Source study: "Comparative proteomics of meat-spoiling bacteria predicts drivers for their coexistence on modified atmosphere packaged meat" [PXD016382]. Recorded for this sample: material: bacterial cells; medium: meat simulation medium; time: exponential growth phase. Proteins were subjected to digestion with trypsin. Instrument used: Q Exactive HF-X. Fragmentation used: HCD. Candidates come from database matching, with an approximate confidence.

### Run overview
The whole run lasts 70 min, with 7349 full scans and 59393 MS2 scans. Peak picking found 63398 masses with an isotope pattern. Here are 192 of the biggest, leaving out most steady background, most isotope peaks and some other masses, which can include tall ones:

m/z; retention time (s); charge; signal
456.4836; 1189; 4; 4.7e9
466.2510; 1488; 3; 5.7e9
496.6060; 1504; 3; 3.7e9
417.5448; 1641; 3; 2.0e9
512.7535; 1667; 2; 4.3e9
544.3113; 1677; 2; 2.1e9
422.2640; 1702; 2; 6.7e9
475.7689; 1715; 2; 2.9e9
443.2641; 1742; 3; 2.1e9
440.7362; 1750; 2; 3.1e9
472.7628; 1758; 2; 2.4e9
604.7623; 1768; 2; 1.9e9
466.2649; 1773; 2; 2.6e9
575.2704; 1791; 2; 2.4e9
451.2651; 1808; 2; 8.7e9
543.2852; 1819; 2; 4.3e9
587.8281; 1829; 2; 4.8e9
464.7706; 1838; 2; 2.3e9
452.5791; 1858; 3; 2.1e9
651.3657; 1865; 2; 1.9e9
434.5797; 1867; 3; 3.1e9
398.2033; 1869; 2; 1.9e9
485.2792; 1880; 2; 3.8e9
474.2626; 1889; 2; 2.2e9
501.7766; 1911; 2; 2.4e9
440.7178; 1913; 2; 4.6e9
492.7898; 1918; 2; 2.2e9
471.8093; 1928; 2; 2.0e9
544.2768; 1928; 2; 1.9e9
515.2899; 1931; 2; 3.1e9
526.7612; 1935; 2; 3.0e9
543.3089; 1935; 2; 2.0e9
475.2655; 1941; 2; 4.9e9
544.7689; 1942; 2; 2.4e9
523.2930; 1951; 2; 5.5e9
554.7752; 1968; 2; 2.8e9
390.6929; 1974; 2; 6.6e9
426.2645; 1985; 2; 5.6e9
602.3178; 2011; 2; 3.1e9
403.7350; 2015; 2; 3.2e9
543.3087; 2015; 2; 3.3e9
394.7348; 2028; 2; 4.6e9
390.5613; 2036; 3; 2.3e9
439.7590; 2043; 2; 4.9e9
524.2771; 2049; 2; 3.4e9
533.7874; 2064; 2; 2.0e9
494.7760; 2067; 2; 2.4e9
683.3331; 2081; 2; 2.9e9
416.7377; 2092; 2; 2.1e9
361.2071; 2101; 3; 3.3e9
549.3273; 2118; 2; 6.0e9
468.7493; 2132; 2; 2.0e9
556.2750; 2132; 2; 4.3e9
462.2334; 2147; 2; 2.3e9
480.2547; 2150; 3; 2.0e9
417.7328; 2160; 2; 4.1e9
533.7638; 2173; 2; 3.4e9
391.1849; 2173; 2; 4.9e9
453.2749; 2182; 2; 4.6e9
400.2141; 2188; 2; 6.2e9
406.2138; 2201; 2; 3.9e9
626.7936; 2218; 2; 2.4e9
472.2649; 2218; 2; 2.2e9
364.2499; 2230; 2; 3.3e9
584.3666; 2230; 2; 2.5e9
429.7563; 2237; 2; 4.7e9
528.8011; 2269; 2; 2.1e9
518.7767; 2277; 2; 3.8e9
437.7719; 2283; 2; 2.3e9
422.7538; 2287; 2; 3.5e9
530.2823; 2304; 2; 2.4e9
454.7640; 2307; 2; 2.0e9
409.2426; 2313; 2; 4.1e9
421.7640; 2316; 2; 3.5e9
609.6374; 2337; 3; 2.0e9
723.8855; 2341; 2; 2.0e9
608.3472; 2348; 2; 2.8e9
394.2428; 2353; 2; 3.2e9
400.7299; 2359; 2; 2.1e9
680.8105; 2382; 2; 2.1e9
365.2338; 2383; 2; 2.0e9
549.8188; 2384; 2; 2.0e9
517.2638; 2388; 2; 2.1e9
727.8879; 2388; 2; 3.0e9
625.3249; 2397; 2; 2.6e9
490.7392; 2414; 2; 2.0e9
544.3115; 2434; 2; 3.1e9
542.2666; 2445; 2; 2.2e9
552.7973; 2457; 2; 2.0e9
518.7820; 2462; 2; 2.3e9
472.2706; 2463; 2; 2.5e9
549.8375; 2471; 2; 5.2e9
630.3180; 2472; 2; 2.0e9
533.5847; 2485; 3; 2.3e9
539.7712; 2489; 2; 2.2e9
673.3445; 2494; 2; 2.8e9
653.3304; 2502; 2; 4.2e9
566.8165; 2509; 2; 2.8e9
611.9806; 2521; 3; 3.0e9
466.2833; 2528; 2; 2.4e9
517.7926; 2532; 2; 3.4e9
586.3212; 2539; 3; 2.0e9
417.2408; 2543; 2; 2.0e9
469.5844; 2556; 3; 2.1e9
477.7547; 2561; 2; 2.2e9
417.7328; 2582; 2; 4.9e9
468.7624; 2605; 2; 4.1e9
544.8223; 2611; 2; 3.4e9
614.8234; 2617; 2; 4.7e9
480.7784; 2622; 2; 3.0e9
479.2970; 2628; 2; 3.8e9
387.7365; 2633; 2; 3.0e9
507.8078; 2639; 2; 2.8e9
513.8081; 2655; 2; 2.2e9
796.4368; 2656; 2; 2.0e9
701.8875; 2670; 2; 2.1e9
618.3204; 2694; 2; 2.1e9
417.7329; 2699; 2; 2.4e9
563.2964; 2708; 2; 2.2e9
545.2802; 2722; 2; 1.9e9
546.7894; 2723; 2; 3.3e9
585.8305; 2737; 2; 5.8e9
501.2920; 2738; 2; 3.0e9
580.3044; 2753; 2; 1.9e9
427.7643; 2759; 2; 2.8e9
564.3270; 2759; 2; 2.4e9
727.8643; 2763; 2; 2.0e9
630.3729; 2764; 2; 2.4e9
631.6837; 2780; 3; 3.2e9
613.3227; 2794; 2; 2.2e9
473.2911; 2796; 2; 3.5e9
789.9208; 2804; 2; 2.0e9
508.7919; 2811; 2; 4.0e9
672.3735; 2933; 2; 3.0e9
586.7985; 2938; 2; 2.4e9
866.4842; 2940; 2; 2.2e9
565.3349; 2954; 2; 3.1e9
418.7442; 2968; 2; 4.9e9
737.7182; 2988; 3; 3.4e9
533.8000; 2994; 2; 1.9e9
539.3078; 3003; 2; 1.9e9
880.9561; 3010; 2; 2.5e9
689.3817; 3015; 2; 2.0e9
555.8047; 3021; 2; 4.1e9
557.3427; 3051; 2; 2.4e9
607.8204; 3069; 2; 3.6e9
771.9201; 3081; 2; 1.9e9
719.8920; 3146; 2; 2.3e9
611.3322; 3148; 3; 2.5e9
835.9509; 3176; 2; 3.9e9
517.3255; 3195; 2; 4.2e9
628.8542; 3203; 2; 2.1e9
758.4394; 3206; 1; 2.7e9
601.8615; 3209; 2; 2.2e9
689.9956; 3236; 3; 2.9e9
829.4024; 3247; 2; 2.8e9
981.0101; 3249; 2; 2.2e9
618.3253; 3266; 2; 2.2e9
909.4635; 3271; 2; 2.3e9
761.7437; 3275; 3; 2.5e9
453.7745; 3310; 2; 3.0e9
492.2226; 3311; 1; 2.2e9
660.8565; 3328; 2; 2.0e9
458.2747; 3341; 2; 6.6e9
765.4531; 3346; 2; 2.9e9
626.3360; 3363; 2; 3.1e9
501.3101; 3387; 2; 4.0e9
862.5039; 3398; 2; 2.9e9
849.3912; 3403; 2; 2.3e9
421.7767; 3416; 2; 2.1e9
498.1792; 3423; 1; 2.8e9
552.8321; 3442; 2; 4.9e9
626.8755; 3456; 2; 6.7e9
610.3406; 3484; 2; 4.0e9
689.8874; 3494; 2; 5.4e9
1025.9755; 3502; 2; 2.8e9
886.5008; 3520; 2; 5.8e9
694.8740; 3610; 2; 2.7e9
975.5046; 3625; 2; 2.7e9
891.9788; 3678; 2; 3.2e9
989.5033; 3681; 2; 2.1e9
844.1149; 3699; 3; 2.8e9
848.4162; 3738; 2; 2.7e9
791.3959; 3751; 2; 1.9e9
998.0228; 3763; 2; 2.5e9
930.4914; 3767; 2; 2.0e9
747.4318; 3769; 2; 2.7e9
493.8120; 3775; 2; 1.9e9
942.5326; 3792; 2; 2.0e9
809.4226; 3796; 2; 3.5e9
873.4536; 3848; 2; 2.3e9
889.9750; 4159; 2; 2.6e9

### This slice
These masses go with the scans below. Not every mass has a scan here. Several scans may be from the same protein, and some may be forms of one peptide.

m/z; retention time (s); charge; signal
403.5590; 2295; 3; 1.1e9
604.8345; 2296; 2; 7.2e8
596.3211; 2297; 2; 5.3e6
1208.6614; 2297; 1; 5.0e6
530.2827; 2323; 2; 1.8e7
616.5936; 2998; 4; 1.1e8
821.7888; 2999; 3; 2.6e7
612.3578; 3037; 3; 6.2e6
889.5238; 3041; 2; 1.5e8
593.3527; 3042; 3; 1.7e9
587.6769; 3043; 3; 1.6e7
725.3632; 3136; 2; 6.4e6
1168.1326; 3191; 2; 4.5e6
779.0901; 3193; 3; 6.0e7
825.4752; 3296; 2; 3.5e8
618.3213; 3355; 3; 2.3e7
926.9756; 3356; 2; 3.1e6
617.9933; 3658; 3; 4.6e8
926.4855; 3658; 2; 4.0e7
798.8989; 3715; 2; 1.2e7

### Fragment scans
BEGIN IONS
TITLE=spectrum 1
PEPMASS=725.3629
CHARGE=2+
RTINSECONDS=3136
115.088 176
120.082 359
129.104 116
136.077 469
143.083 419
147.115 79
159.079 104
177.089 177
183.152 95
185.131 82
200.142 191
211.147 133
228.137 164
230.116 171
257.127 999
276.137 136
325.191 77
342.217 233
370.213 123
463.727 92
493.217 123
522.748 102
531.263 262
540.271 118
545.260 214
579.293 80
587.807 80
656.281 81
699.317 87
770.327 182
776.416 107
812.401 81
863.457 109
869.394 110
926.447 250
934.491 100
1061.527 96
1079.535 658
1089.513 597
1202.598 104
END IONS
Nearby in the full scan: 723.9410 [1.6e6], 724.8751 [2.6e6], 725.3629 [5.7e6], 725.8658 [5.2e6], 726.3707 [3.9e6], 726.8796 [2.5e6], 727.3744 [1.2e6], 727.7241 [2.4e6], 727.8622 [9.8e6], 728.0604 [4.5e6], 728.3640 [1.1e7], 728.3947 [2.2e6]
Ion assignments:
177.089,y2
699.317,b6
812.401,b7
926.447,b8
463.727,b8 2+
1089.513,b9
545.260,b9 2+
1202.598,b10
159.079,y2-H2O
230.116,y3-H2O
120.082,imm. F
136.077,imm. Y
Peptide call: FGLDHEINYIAAS, very high, 99%
Protein: Pyruvate kinase (pyk, A0A9Q3SY73)

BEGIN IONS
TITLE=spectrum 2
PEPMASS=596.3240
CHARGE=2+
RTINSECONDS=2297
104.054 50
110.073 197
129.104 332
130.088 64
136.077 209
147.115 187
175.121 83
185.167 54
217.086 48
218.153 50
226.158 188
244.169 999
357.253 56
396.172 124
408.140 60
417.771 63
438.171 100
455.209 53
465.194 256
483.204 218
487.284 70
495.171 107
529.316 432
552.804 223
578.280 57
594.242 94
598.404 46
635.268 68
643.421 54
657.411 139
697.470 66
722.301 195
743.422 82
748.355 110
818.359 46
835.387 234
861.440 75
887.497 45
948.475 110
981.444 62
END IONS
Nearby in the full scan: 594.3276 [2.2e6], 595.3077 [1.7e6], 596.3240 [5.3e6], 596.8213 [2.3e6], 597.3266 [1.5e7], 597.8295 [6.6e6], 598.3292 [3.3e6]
Ion assignments:
147.115,y1
244.169,y2
357.253,y3
598.404,y5
697.470,y6
417.771,y7 2+
495.171,b4
594.242,b5
722.301,b6
835.387,b7
948.475,b8
129.104,y1-H2O
130.088,y1-NH3
226.158,y2-H2O
818.359,b7-NH3
104.054,imm. M
110.073,imm. H
Peptide call: N(-17.03)MEHVQIIPK, moderate, 70%
Protein: Pyruvate kinase (pyk, A0A9Q3SY73), if the peptide is right

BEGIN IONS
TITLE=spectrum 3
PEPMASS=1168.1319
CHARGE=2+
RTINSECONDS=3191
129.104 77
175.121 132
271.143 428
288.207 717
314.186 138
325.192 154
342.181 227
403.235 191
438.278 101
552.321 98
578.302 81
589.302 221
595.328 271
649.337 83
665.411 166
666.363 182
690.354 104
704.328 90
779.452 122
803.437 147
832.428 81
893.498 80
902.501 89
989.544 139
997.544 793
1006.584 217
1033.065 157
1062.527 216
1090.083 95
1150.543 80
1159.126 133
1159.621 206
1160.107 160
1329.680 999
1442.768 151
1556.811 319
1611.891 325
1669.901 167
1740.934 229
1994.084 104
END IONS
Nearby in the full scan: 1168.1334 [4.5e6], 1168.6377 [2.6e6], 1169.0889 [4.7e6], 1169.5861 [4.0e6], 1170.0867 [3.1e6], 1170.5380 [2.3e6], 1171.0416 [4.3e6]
Ion assignments:
175.121,y1
288.207,y2
403.235,y3
589.302,y5
704.328,y6
832.428,y7
1062.527,y9
1329.680,y12
1442.768,y13
1556.811,y14
1669.901,y15
1740.934,y16
1994.084,y19
997.544,y19 2+
1033.065,y20 2+
1090.083,y21 2+
271.143,b3
342.181,b4
595.328,b7
666.363,b8
779.452,b9
893.498,b10
1006.584,b11
578.302,b7-NH3
649.337,b8-NH3
129.104,a2
314.186,a4
1159.126,precursor-H2O 2+
1159.621,precursor-NH3 2+
325.192,int NLP
438.278,int INLP
552.321,int PGVAIN
Peptide call: GVNAPGVAINLPGITEKDADDIR, very high, 99%
Protein: Pyruvate kinase (pyk, A0A9Q3SY73)
Probably mixed in: MDTNYTPSAQNVLVLAQEQSK (2+), giving y6 690.354, y7 803.437, y8 902.501, y15 1611.891

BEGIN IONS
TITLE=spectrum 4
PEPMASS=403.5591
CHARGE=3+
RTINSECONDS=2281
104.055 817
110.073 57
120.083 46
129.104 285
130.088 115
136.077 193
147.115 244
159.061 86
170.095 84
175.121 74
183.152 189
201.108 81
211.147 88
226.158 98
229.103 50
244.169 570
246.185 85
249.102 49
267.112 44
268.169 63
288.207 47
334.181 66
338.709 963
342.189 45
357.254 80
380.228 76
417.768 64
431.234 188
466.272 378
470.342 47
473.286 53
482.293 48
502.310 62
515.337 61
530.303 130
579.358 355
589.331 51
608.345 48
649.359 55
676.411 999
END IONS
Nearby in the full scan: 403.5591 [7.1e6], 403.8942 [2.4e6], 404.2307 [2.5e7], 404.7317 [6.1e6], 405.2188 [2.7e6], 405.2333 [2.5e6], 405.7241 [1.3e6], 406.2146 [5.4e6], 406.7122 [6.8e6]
Ion assignments:
147.115,y1
244.169,y2
357.254,y3
470.342,y4
417.768,y7 2+
482.293,y8 2+
129.104,y1-H2O
130.088,y1-NH3
226.158,y2-H2O
473.286,y8-H2O 2+
104.055,imm. M
110.073,imm. H
Peptide call: NMEHVQIIPK, very high, 99%
Protein: Pyruvate kinase (pyk, A0A9Q3SY73)
Probably mixed in: MPIGYVK (2+), giving b2 229.103, y2 246.185, b3 342.189, y4 466.272, y5 579.358, y6 676.411

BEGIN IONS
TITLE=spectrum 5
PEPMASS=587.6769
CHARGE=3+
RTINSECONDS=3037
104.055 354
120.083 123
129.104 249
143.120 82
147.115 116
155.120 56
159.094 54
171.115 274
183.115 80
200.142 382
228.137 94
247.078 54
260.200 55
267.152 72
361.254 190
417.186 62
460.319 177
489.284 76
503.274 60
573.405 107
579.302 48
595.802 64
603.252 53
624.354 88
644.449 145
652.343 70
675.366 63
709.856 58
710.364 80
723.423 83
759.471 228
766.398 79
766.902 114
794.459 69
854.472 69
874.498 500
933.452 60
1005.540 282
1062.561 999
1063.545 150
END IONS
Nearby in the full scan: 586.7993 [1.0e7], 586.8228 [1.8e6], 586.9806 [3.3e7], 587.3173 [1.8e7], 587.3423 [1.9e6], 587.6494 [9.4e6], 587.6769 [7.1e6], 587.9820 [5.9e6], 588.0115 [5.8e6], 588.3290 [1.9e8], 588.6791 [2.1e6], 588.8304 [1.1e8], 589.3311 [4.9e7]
Ion assignments:
147.115,y1
854.472,y8
624.354,b7
723.423,b8
794.459,b9
129.104,y1-H2O
Peptide call: KGVNAPGVAIN(-17.03)LPGITEK, very low, 35%
Protein: Pyruvate kinase (pyk, A0A9Q3SY73), if the peptide is right

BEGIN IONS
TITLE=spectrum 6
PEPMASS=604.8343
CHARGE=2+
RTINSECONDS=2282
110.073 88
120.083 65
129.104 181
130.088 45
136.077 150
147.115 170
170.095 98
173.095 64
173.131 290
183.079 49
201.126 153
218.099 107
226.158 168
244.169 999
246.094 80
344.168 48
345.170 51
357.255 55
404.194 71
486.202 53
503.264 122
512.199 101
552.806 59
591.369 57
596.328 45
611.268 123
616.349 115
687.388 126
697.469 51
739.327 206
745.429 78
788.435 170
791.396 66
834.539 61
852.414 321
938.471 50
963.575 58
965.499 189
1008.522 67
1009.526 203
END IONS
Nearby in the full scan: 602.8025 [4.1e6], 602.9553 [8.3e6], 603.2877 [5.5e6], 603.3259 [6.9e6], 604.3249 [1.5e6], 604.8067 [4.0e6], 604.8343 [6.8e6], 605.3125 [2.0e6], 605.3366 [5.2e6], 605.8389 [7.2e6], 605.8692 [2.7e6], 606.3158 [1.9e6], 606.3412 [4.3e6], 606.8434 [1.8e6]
Same neutral mass as scan 4, at another charge and at about the same time. The peaks in common include that scan's y1, y2 and y3.
Ion assignments:
147.115,y1
244.169,y2
357.255,y3
697.469,y6
963.575,y8
246.094,b2
512.199,b4
611.268,b5
739.327,b6
852.414,b7
965.499,b8
129.104,y1-H2O
130.088,y1-NH3
226.158,y2-H2O
218.099,a2
110.073,imm. H
Peptide call: NMEHVQIIPK, very high, 99%
Protein: Pyruvate kinase (pyk, A0A9Q3SY73)

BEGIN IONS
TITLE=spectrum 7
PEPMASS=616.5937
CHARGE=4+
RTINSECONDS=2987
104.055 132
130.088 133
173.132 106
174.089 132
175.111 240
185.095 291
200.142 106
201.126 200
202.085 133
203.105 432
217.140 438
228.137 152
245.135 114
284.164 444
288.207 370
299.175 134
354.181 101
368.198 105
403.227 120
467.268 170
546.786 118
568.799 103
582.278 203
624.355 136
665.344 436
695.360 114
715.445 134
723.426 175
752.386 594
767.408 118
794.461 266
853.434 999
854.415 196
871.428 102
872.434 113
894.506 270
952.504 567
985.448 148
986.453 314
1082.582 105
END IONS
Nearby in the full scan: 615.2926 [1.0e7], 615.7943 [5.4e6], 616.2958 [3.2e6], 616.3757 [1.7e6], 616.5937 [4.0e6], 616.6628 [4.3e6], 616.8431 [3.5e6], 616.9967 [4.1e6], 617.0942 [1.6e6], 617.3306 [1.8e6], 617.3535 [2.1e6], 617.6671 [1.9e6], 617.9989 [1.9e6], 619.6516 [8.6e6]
Relative to scan 3, this peptide measures about 128.10 Da heavier. Recurring here: scan 3's y2. Shifted by that mass: that scan's b7 to 723.426 (b8 here), b8 to 794.461 (b9 here).
Ion assignments:
288.207,y2
665.344,y12 2+
284.164,b6 2+
624.355,b7
723.426,b8
794.461,b9
228.137,int GVA
299.175,int AIN
Peptide call: KGVNAPGVAINLPGITEKDADDIR, high, 90%
Protein: Pyruvate kinase (pyk, A0A9Q3SY73)

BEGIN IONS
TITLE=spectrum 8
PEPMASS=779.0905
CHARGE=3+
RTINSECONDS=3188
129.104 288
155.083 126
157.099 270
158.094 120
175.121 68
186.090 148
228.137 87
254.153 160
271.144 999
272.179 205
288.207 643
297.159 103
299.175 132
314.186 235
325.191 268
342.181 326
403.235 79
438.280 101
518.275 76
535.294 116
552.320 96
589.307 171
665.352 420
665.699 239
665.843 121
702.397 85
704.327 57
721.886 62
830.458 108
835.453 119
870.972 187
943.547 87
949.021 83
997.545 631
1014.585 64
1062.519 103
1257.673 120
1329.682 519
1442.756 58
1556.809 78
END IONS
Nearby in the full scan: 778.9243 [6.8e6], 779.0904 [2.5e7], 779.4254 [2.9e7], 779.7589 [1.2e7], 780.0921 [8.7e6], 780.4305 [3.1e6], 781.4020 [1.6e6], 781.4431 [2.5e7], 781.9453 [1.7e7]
The same neutral mass as scan 3, in a different charge state and at about the same time. Recurring here: scan 3's y3, y5, y6, y9, y12, y13, y14 and y19 2+.
Ion assignments:
175.121,y1
288.207,y2
403.235,y3
589.307,y5
704.327,y6
1062.519,y9
1329.682,y12
1442.756,y13
721.886,y13 2+
1556.809,y14
835.453,y15 2+
870.972,y16 2+
949.021,y18 2+
997.545,y19 2+
157.099,b2
271.144,b3
342.181,b4
158.094,y1-NH3
129.104,a2
314.186,a4
155.083,int PG
186.090,int NA
228.137,int IN
254.153,int PGV
299.175,int AIN
325.191,int NLP
438.280,int INLP
552.320,int PGVAIN
Peptide call: GVNAPGVAINLPGITEKDADDIR, very high, 99%
Protein: Pyruvate kinase (pyk, A0A9Q3SY73)
Probably mixed in: WIDQALQLATQNR (2+), giving y4 518.275, y6 702.397, y7 830.458, y8 943.547, y9 1014.585, y11 1257.673

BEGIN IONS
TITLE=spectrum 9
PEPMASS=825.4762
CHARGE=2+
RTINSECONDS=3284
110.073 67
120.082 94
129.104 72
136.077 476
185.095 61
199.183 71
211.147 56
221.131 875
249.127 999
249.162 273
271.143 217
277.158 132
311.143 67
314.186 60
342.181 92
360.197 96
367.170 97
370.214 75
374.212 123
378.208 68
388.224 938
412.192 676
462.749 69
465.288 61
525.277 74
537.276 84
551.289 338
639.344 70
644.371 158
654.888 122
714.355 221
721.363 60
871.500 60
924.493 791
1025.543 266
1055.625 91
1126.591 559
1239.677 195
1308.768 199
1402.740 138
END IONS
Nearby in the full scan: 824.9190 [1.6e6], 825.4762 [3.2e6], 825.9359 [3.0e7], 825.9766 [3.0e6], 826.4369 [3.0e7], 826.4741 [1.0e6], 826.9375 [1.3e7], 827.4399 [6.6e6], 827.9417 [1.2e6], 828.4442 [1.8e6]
Against scan 3, the neutral mass is about 685.31 Da lighter. Recurring here: scan 3's b3 and b4. Moved by the same mass, divided by the ion's charge: scan 3's y12 to 644.371 (y6 here), y14 to 871.500 (y8 here), y16 to 1055.625 (y10 here), y19 to 1308.768 (y13 here), y19 2+ to 654.888 (y13 2+ here).
Ion assignments:
644.371,y6
871.500,y8
1055.625,y10
1308.768,y13
654.888,y13 2+
271.143,b3
342.181,b4
129.104,a2
314.186,a4
Peptide call: GVNAPGVAINLPGITEK, high, 90%
Protein: Pyruvate kinase (pyk, A0A9Q3SY73)

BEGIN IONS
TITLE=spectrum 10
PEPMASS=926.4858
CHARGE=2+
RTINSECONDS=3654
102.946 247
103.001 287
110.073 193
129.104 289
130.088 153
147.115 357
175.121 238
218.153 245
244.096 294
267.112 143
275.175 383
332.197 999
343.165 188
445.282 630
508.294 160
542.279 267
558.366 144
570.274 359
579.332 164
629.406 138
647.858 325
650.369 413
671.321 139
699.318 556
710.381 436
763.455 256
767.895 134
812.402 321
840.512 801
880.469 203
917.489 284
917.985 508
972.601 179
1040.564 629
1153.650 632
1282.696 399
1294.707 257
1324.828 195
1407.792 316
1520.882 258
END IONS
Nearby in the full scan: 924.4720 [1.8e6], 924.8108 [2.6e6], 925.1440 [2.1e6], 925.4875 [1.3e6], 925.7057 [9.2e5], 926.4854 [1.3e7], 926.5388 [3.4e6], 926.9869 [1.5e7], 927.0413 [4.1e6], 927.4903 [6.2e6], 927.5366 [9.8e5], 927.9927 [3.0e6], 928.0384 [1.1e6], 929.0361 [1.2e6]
Relative to scan 1, the neutral mass is about 402.25 Da heavier. The peaks in common include scan 1's b6 and b7. Shifted by that mass: scan 1's y2 to 579.332 (y5 here).
Ion assignments:
175.121,y1
508.294,y4
579.332,y5
650.369,y6
763.455,y7
1040.564,y9
1153.650,y10
1282.696,y11
710.381,y12 2+
767.895,y13 2+
570.274,b5
699.318,b6
812.402,b7
542.279,a5
671.321,a6
110.073,imm. H
Peptide call: FGLDHEINYIAASFVR, very high, 99%
Protein: Pyruvate kinase (pyk, A0A9Q3SY73)

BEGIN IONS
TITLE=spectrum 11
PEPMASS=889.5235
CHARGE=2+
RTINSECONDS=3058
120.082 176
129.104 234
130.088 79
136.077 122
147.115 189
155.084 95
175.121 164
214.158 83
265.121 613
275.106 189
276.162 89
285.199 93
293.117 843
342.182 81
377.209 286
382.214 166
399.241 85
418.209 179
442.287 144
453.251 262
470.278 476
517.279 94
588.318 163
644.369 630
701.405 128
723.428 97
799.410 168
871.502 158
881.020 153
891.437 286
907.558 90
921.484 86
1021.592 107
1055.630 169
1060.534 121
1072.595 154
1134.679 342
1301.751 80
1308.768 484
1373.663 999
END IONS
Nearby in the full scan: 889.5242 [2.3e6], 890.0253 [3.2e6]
Compared with scan 9, the neutral mass is about 128.09 Da heavier. Shared peaks include that scan's y6, y8, y10 and y13. Shifted by that mass: that scan's b3 to 399.241 (b4 here), b4 to 470.278 (b5 here).
Ion assignments:
147.115,y1
276.162,y2
377.209,y3
644.369,y6
871.502,y8
1055.630,y10
1308.768,y13
285.199,b3
399.241,b4
470.278,b5
723.428,b8
907.558,b10
1021.592,b11
1134.679,b12
129.104,y1-H2O
130.088,y1-NH3
382.214,b4-NH3
453.251,b5-NH3
442.287,a5
881.020,precursor-NH3 2+
342.182,int GVNA
Peptide call: KGVNAPGVAINLPGITEK, high, 90%
Protein: Pyruvate kinase (pyk, A0A9Q3SY73)

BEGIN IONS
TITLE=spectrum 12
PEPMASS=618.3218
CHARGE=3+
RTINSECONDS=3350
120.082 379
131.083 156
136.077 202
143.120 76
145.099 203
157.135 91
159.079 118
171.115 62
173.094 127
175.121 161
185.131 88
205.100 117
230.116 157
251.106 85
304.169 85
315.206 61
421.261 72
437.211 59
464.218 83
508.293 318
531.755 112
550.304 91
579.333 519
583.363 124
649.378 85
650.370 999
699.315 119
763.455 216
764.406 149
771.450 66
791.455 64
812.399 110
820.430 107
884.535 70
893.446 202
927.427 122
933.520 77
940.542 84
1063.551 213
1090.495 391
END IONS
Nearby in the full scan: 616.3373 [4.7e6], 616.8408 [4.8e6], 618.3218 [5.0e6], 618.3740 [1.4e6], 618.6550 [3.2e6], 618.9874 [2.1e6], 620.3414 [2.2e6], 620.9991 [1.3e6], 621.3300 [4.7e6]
Compared with scan 10, the neutral mass is about 0.99 Da heavier. The peaks in common include scan 10's b6, b7, y1, y4, y5, y6 and y7.
Ion assignments:
175.121,y1
421.261,y3
508.293,y4
579.333,y5
650.370,y6
763.455,y7
205.100,b2
699.315,b6
812.399,b7
927.427,b8
464.218,b8 2+
1090.495,b9
131.083,int AS-CO
143.120,int GL-CO
157.135,int IA-CO
159.079,int AS
171.115,int GL
185.131,int IA
230.116,int AAS
120.082,imm. F
136.077,imm. Y
Peptide call: FGLDHEIN(+0.98)YIAASFVR, very high, 99%
Protein: Pyruvate kinase (pyk, A0A9Q3SY73)

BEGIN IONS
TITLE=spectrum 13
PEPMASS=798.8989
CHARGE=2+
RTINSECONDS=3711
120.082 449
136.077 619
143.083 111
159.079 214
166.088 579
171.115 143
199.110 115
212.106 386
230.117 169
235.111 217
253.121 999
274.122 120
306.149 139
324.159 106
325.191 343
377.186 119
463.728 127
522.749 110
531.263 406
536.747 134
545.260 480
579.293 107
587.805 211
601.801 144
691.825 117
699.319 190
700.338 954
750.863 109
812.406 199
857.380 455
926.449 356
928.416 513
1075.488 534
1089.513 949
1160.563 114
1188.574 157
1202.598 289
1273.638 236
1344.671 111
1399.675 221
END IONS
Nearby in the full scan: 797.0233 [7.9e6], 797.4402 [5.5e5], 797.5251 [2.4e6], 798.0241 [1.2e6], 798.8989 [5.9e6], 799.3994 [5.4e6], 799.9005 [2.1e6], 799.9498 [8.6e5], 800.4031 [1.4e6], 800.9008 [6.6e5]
Against scan 1, this peptide measures about 147.07 Da heavier. The peaks in common include scan 1's b6, b7, b8, b8 2+, b9, b9 2+ and b10. Moved by the same mass: that scan's y2 to 324.159 (y3 here).
Ion assignments:
166.088,y1
253.121,y2
324.159,y3
699.319,b6
812.406,b7
926.449,b8
463.728,b8 2+
1089.513,b9
545.260,b9 2+
1202.598,b10
601.801,b10 2+
1273.638,b11
1344.671,b12
235.111,y2-H2O
306.149,y3-H2O
377.186,y4-H2O
536.747,b9-NH3 2+
143.083,int AA
159.079,int AS
171.115,int GL
212.106,int AAS-H2O
230.117,int AAS
120.082,imm. F
136.077,imm. Y
Peptide call: FGLDHEINYIAASF, very high, 99%
Protein: Pyruvate kinase (pyk, A0A9Q3SY73)

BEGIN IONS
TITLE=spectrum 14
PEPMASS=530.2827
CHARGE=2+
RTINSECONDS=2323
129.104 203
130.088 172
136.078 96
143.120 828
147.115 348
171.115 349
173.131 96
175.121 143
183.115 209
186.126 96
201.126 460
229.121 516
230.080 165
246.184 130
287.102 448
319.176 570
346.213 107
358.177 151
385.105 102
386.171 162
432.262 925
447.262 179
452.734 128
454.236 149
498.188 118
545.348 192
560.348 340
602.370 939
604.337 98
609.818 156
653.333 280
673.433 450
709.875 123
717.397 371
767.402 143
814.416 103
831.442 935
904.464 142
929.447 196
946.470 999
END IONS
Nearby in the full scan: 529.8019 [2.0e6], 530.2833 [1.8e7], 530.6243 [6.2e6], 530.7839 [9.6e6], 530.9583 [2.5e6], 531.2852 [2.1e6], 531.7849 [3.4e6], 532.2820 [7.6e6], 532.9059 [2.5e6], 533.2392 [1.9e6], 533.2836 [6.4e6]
Ion assignments:
175.121,y1
319.176,y3
432.262,y4
545.348,y5
602.370,y6
717.397,y7
831.442,y8
946.470,y9
229.121,b2
814.416,y8-NH3
929.447,y9-NH3
498.188,b5-NH3
201.126,a2
143.120,int GI-CO
171.115,int GI
230.080,int DN
287.102,int NDG
Peptide call: IDNDGILGSR, very high, 99%
Protein: Pyruvate kinase (pyk, A0A9Q3SY73)

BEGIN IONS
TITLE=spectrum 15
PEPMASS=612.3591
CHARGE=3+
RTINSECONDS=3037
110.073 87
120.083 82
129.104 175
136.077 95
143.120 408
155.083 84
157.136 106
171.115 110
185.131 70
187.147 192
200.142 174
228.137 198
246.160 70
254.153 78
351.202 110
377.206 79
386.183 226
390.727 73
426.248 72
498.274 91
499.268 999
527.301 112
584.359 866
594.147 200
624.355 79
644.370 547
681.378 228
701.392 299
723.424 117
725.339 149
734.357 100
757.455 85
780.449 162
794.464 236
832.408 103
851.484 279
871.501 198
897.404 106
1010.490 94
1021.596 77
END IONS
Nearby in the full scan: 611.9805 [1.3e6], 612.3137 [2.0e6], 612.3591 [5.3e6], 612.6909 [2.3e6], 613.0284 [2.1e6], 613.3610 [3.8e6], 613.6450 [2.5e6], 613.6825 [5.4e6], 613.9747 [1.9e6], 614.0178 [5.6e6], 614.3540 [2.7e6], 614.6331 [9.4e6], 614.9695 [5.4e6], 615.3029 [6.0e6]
Ion assignments:
377.206,y3
644.370,y6
757.455,y7
871.501,y8
527.301,b5
624.355,b6
681.378,b7
780.449,b8
390.727,b8 2+
851.484,b9
426.248,b9 2+
129.104,y1-H2O
228.137,int GVA
254.153,int PGV
Peptide call: K(+57.02)GVNAPGVAINLPGITEK, very low, 20%; or (+57.02)-KGVNAPGVAINLPGITEK, very low, 10%
These differ only in where the modification sits.
Protein: Pyruvate kinase (pyk, A0A9Q3SY73), if the peptide is right

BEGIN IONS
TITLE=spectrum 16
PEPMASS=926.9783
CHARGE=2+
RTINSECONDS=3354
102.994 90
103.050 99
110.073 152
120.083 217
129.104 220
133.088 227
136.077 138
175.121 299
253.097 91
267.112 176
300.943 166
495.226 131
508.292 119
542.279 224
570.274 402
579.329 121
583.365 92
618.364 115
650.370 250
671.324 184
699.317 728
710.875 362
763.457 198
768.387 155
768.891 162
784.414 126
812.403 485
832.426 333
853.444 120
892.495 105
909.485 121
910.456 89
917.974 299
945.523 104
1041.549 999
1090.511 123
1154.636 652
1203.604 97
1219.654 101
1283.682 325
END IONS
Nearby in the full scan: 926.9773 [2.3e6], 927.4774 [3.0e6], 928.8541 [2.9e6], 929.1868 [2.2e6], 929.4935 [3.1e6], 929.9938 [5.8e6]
Same neutral mass as scan 12, in a different charge state and at about the same time. Recurring here: scan 12's b6, b7, y1, y4, y5, y6 and y7.
Ion assignments:
175.121,y1
508.292,y4
579.329,y5
650.370,y6
763.457,y7
1041.549,y9
1154.636,y10
1283.682,y11
710.875,y12 2+
768.387,y13 2+
853.444,y15 2+
570.274,b5
699.317,b6
812.403,b7
909.485,y8-NH3
542.279,a5
671.324,a6
784.414,a7
917.974,precursor-H2O 2+
253.097,int DH
267.112,int HE
495.226,int LDHE
110.073,imm. H
120.083,imm. F
136.077,imm. Y
768.891,y13 2+ iso1
Peptide call: FGLDHEIN(+0.98)YIAASFVR, moderate, 80%
Protein: Pyruvate kinase (pyk, A0A9Q3SY73), if the peptide is right

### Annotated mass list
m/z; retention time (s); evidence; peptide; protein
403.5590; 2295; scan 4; NMEHVQIIPK; pyk
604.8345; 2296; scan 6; NMEHVQIIPK; pyk
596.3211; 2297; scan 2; N(-17.03)MEHVQIIPK (uncertain); pyk, if the peptide is right
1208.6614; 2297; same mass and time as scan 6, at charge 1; NMEHVQIIPK; pyk
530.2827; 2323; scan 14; IDNDGILGSR; pyk
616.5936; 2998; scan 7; KGVNAPGVAINLPGITEKDADDIR; pyk
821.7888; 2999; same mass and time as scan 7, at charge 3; KGVNAPGVAINLPGITEKDADDIR; pyk
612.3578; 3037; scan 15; K(+57.02)GVNAPGVAINLPGITEK (only a guess); pyk, if the peptide is right
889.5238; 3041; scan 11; KGVNAPGVAINLPGITEK; pyk
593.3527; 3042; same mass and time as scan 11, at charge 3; KGVNAPGVAINLPGITEK; pyk
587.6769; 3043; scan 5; KGVNAPGVAIN(-17.03)LPGITEK (only a guess); pyk, if the peptide is right
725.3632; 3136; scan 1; FGLDHEINYIAAS; pyk
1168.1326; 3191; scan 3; GVNAPGVAINLPGITEKDADDIR; pyk
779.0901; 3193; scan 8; GVNAPGVAINLPGITEKDADDIR; pyk
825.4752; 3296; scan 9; GVNAPGVAINLPGITEK; pyk
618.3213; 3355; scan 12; FGLDHEIN(+0.98)YIAASFVR; pyk
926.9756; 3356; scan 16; FGLDHEIN(+0.98)YIAASFVR (uncertain); pyk, if the peptide is right
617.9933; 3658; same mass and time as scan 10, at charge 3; FGLDHEINYIAASFVR; pyk
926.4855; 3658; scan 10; FGLDHEINYIAASFVR; pyk
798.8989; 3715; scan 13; FGLDHEINYIAASF; pyk

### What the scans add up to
- Scans 1, 3, 4, 6, 7, 8, 9, 10, 11, 12, 13 and 14: 9 peptides of Pyruvate kinase (pyk, A0A9Q3SY73). These scans cover residues 147-196 and 212-221 of its 473 residues. Scans 2, 5, 15 and 16 may belong here too.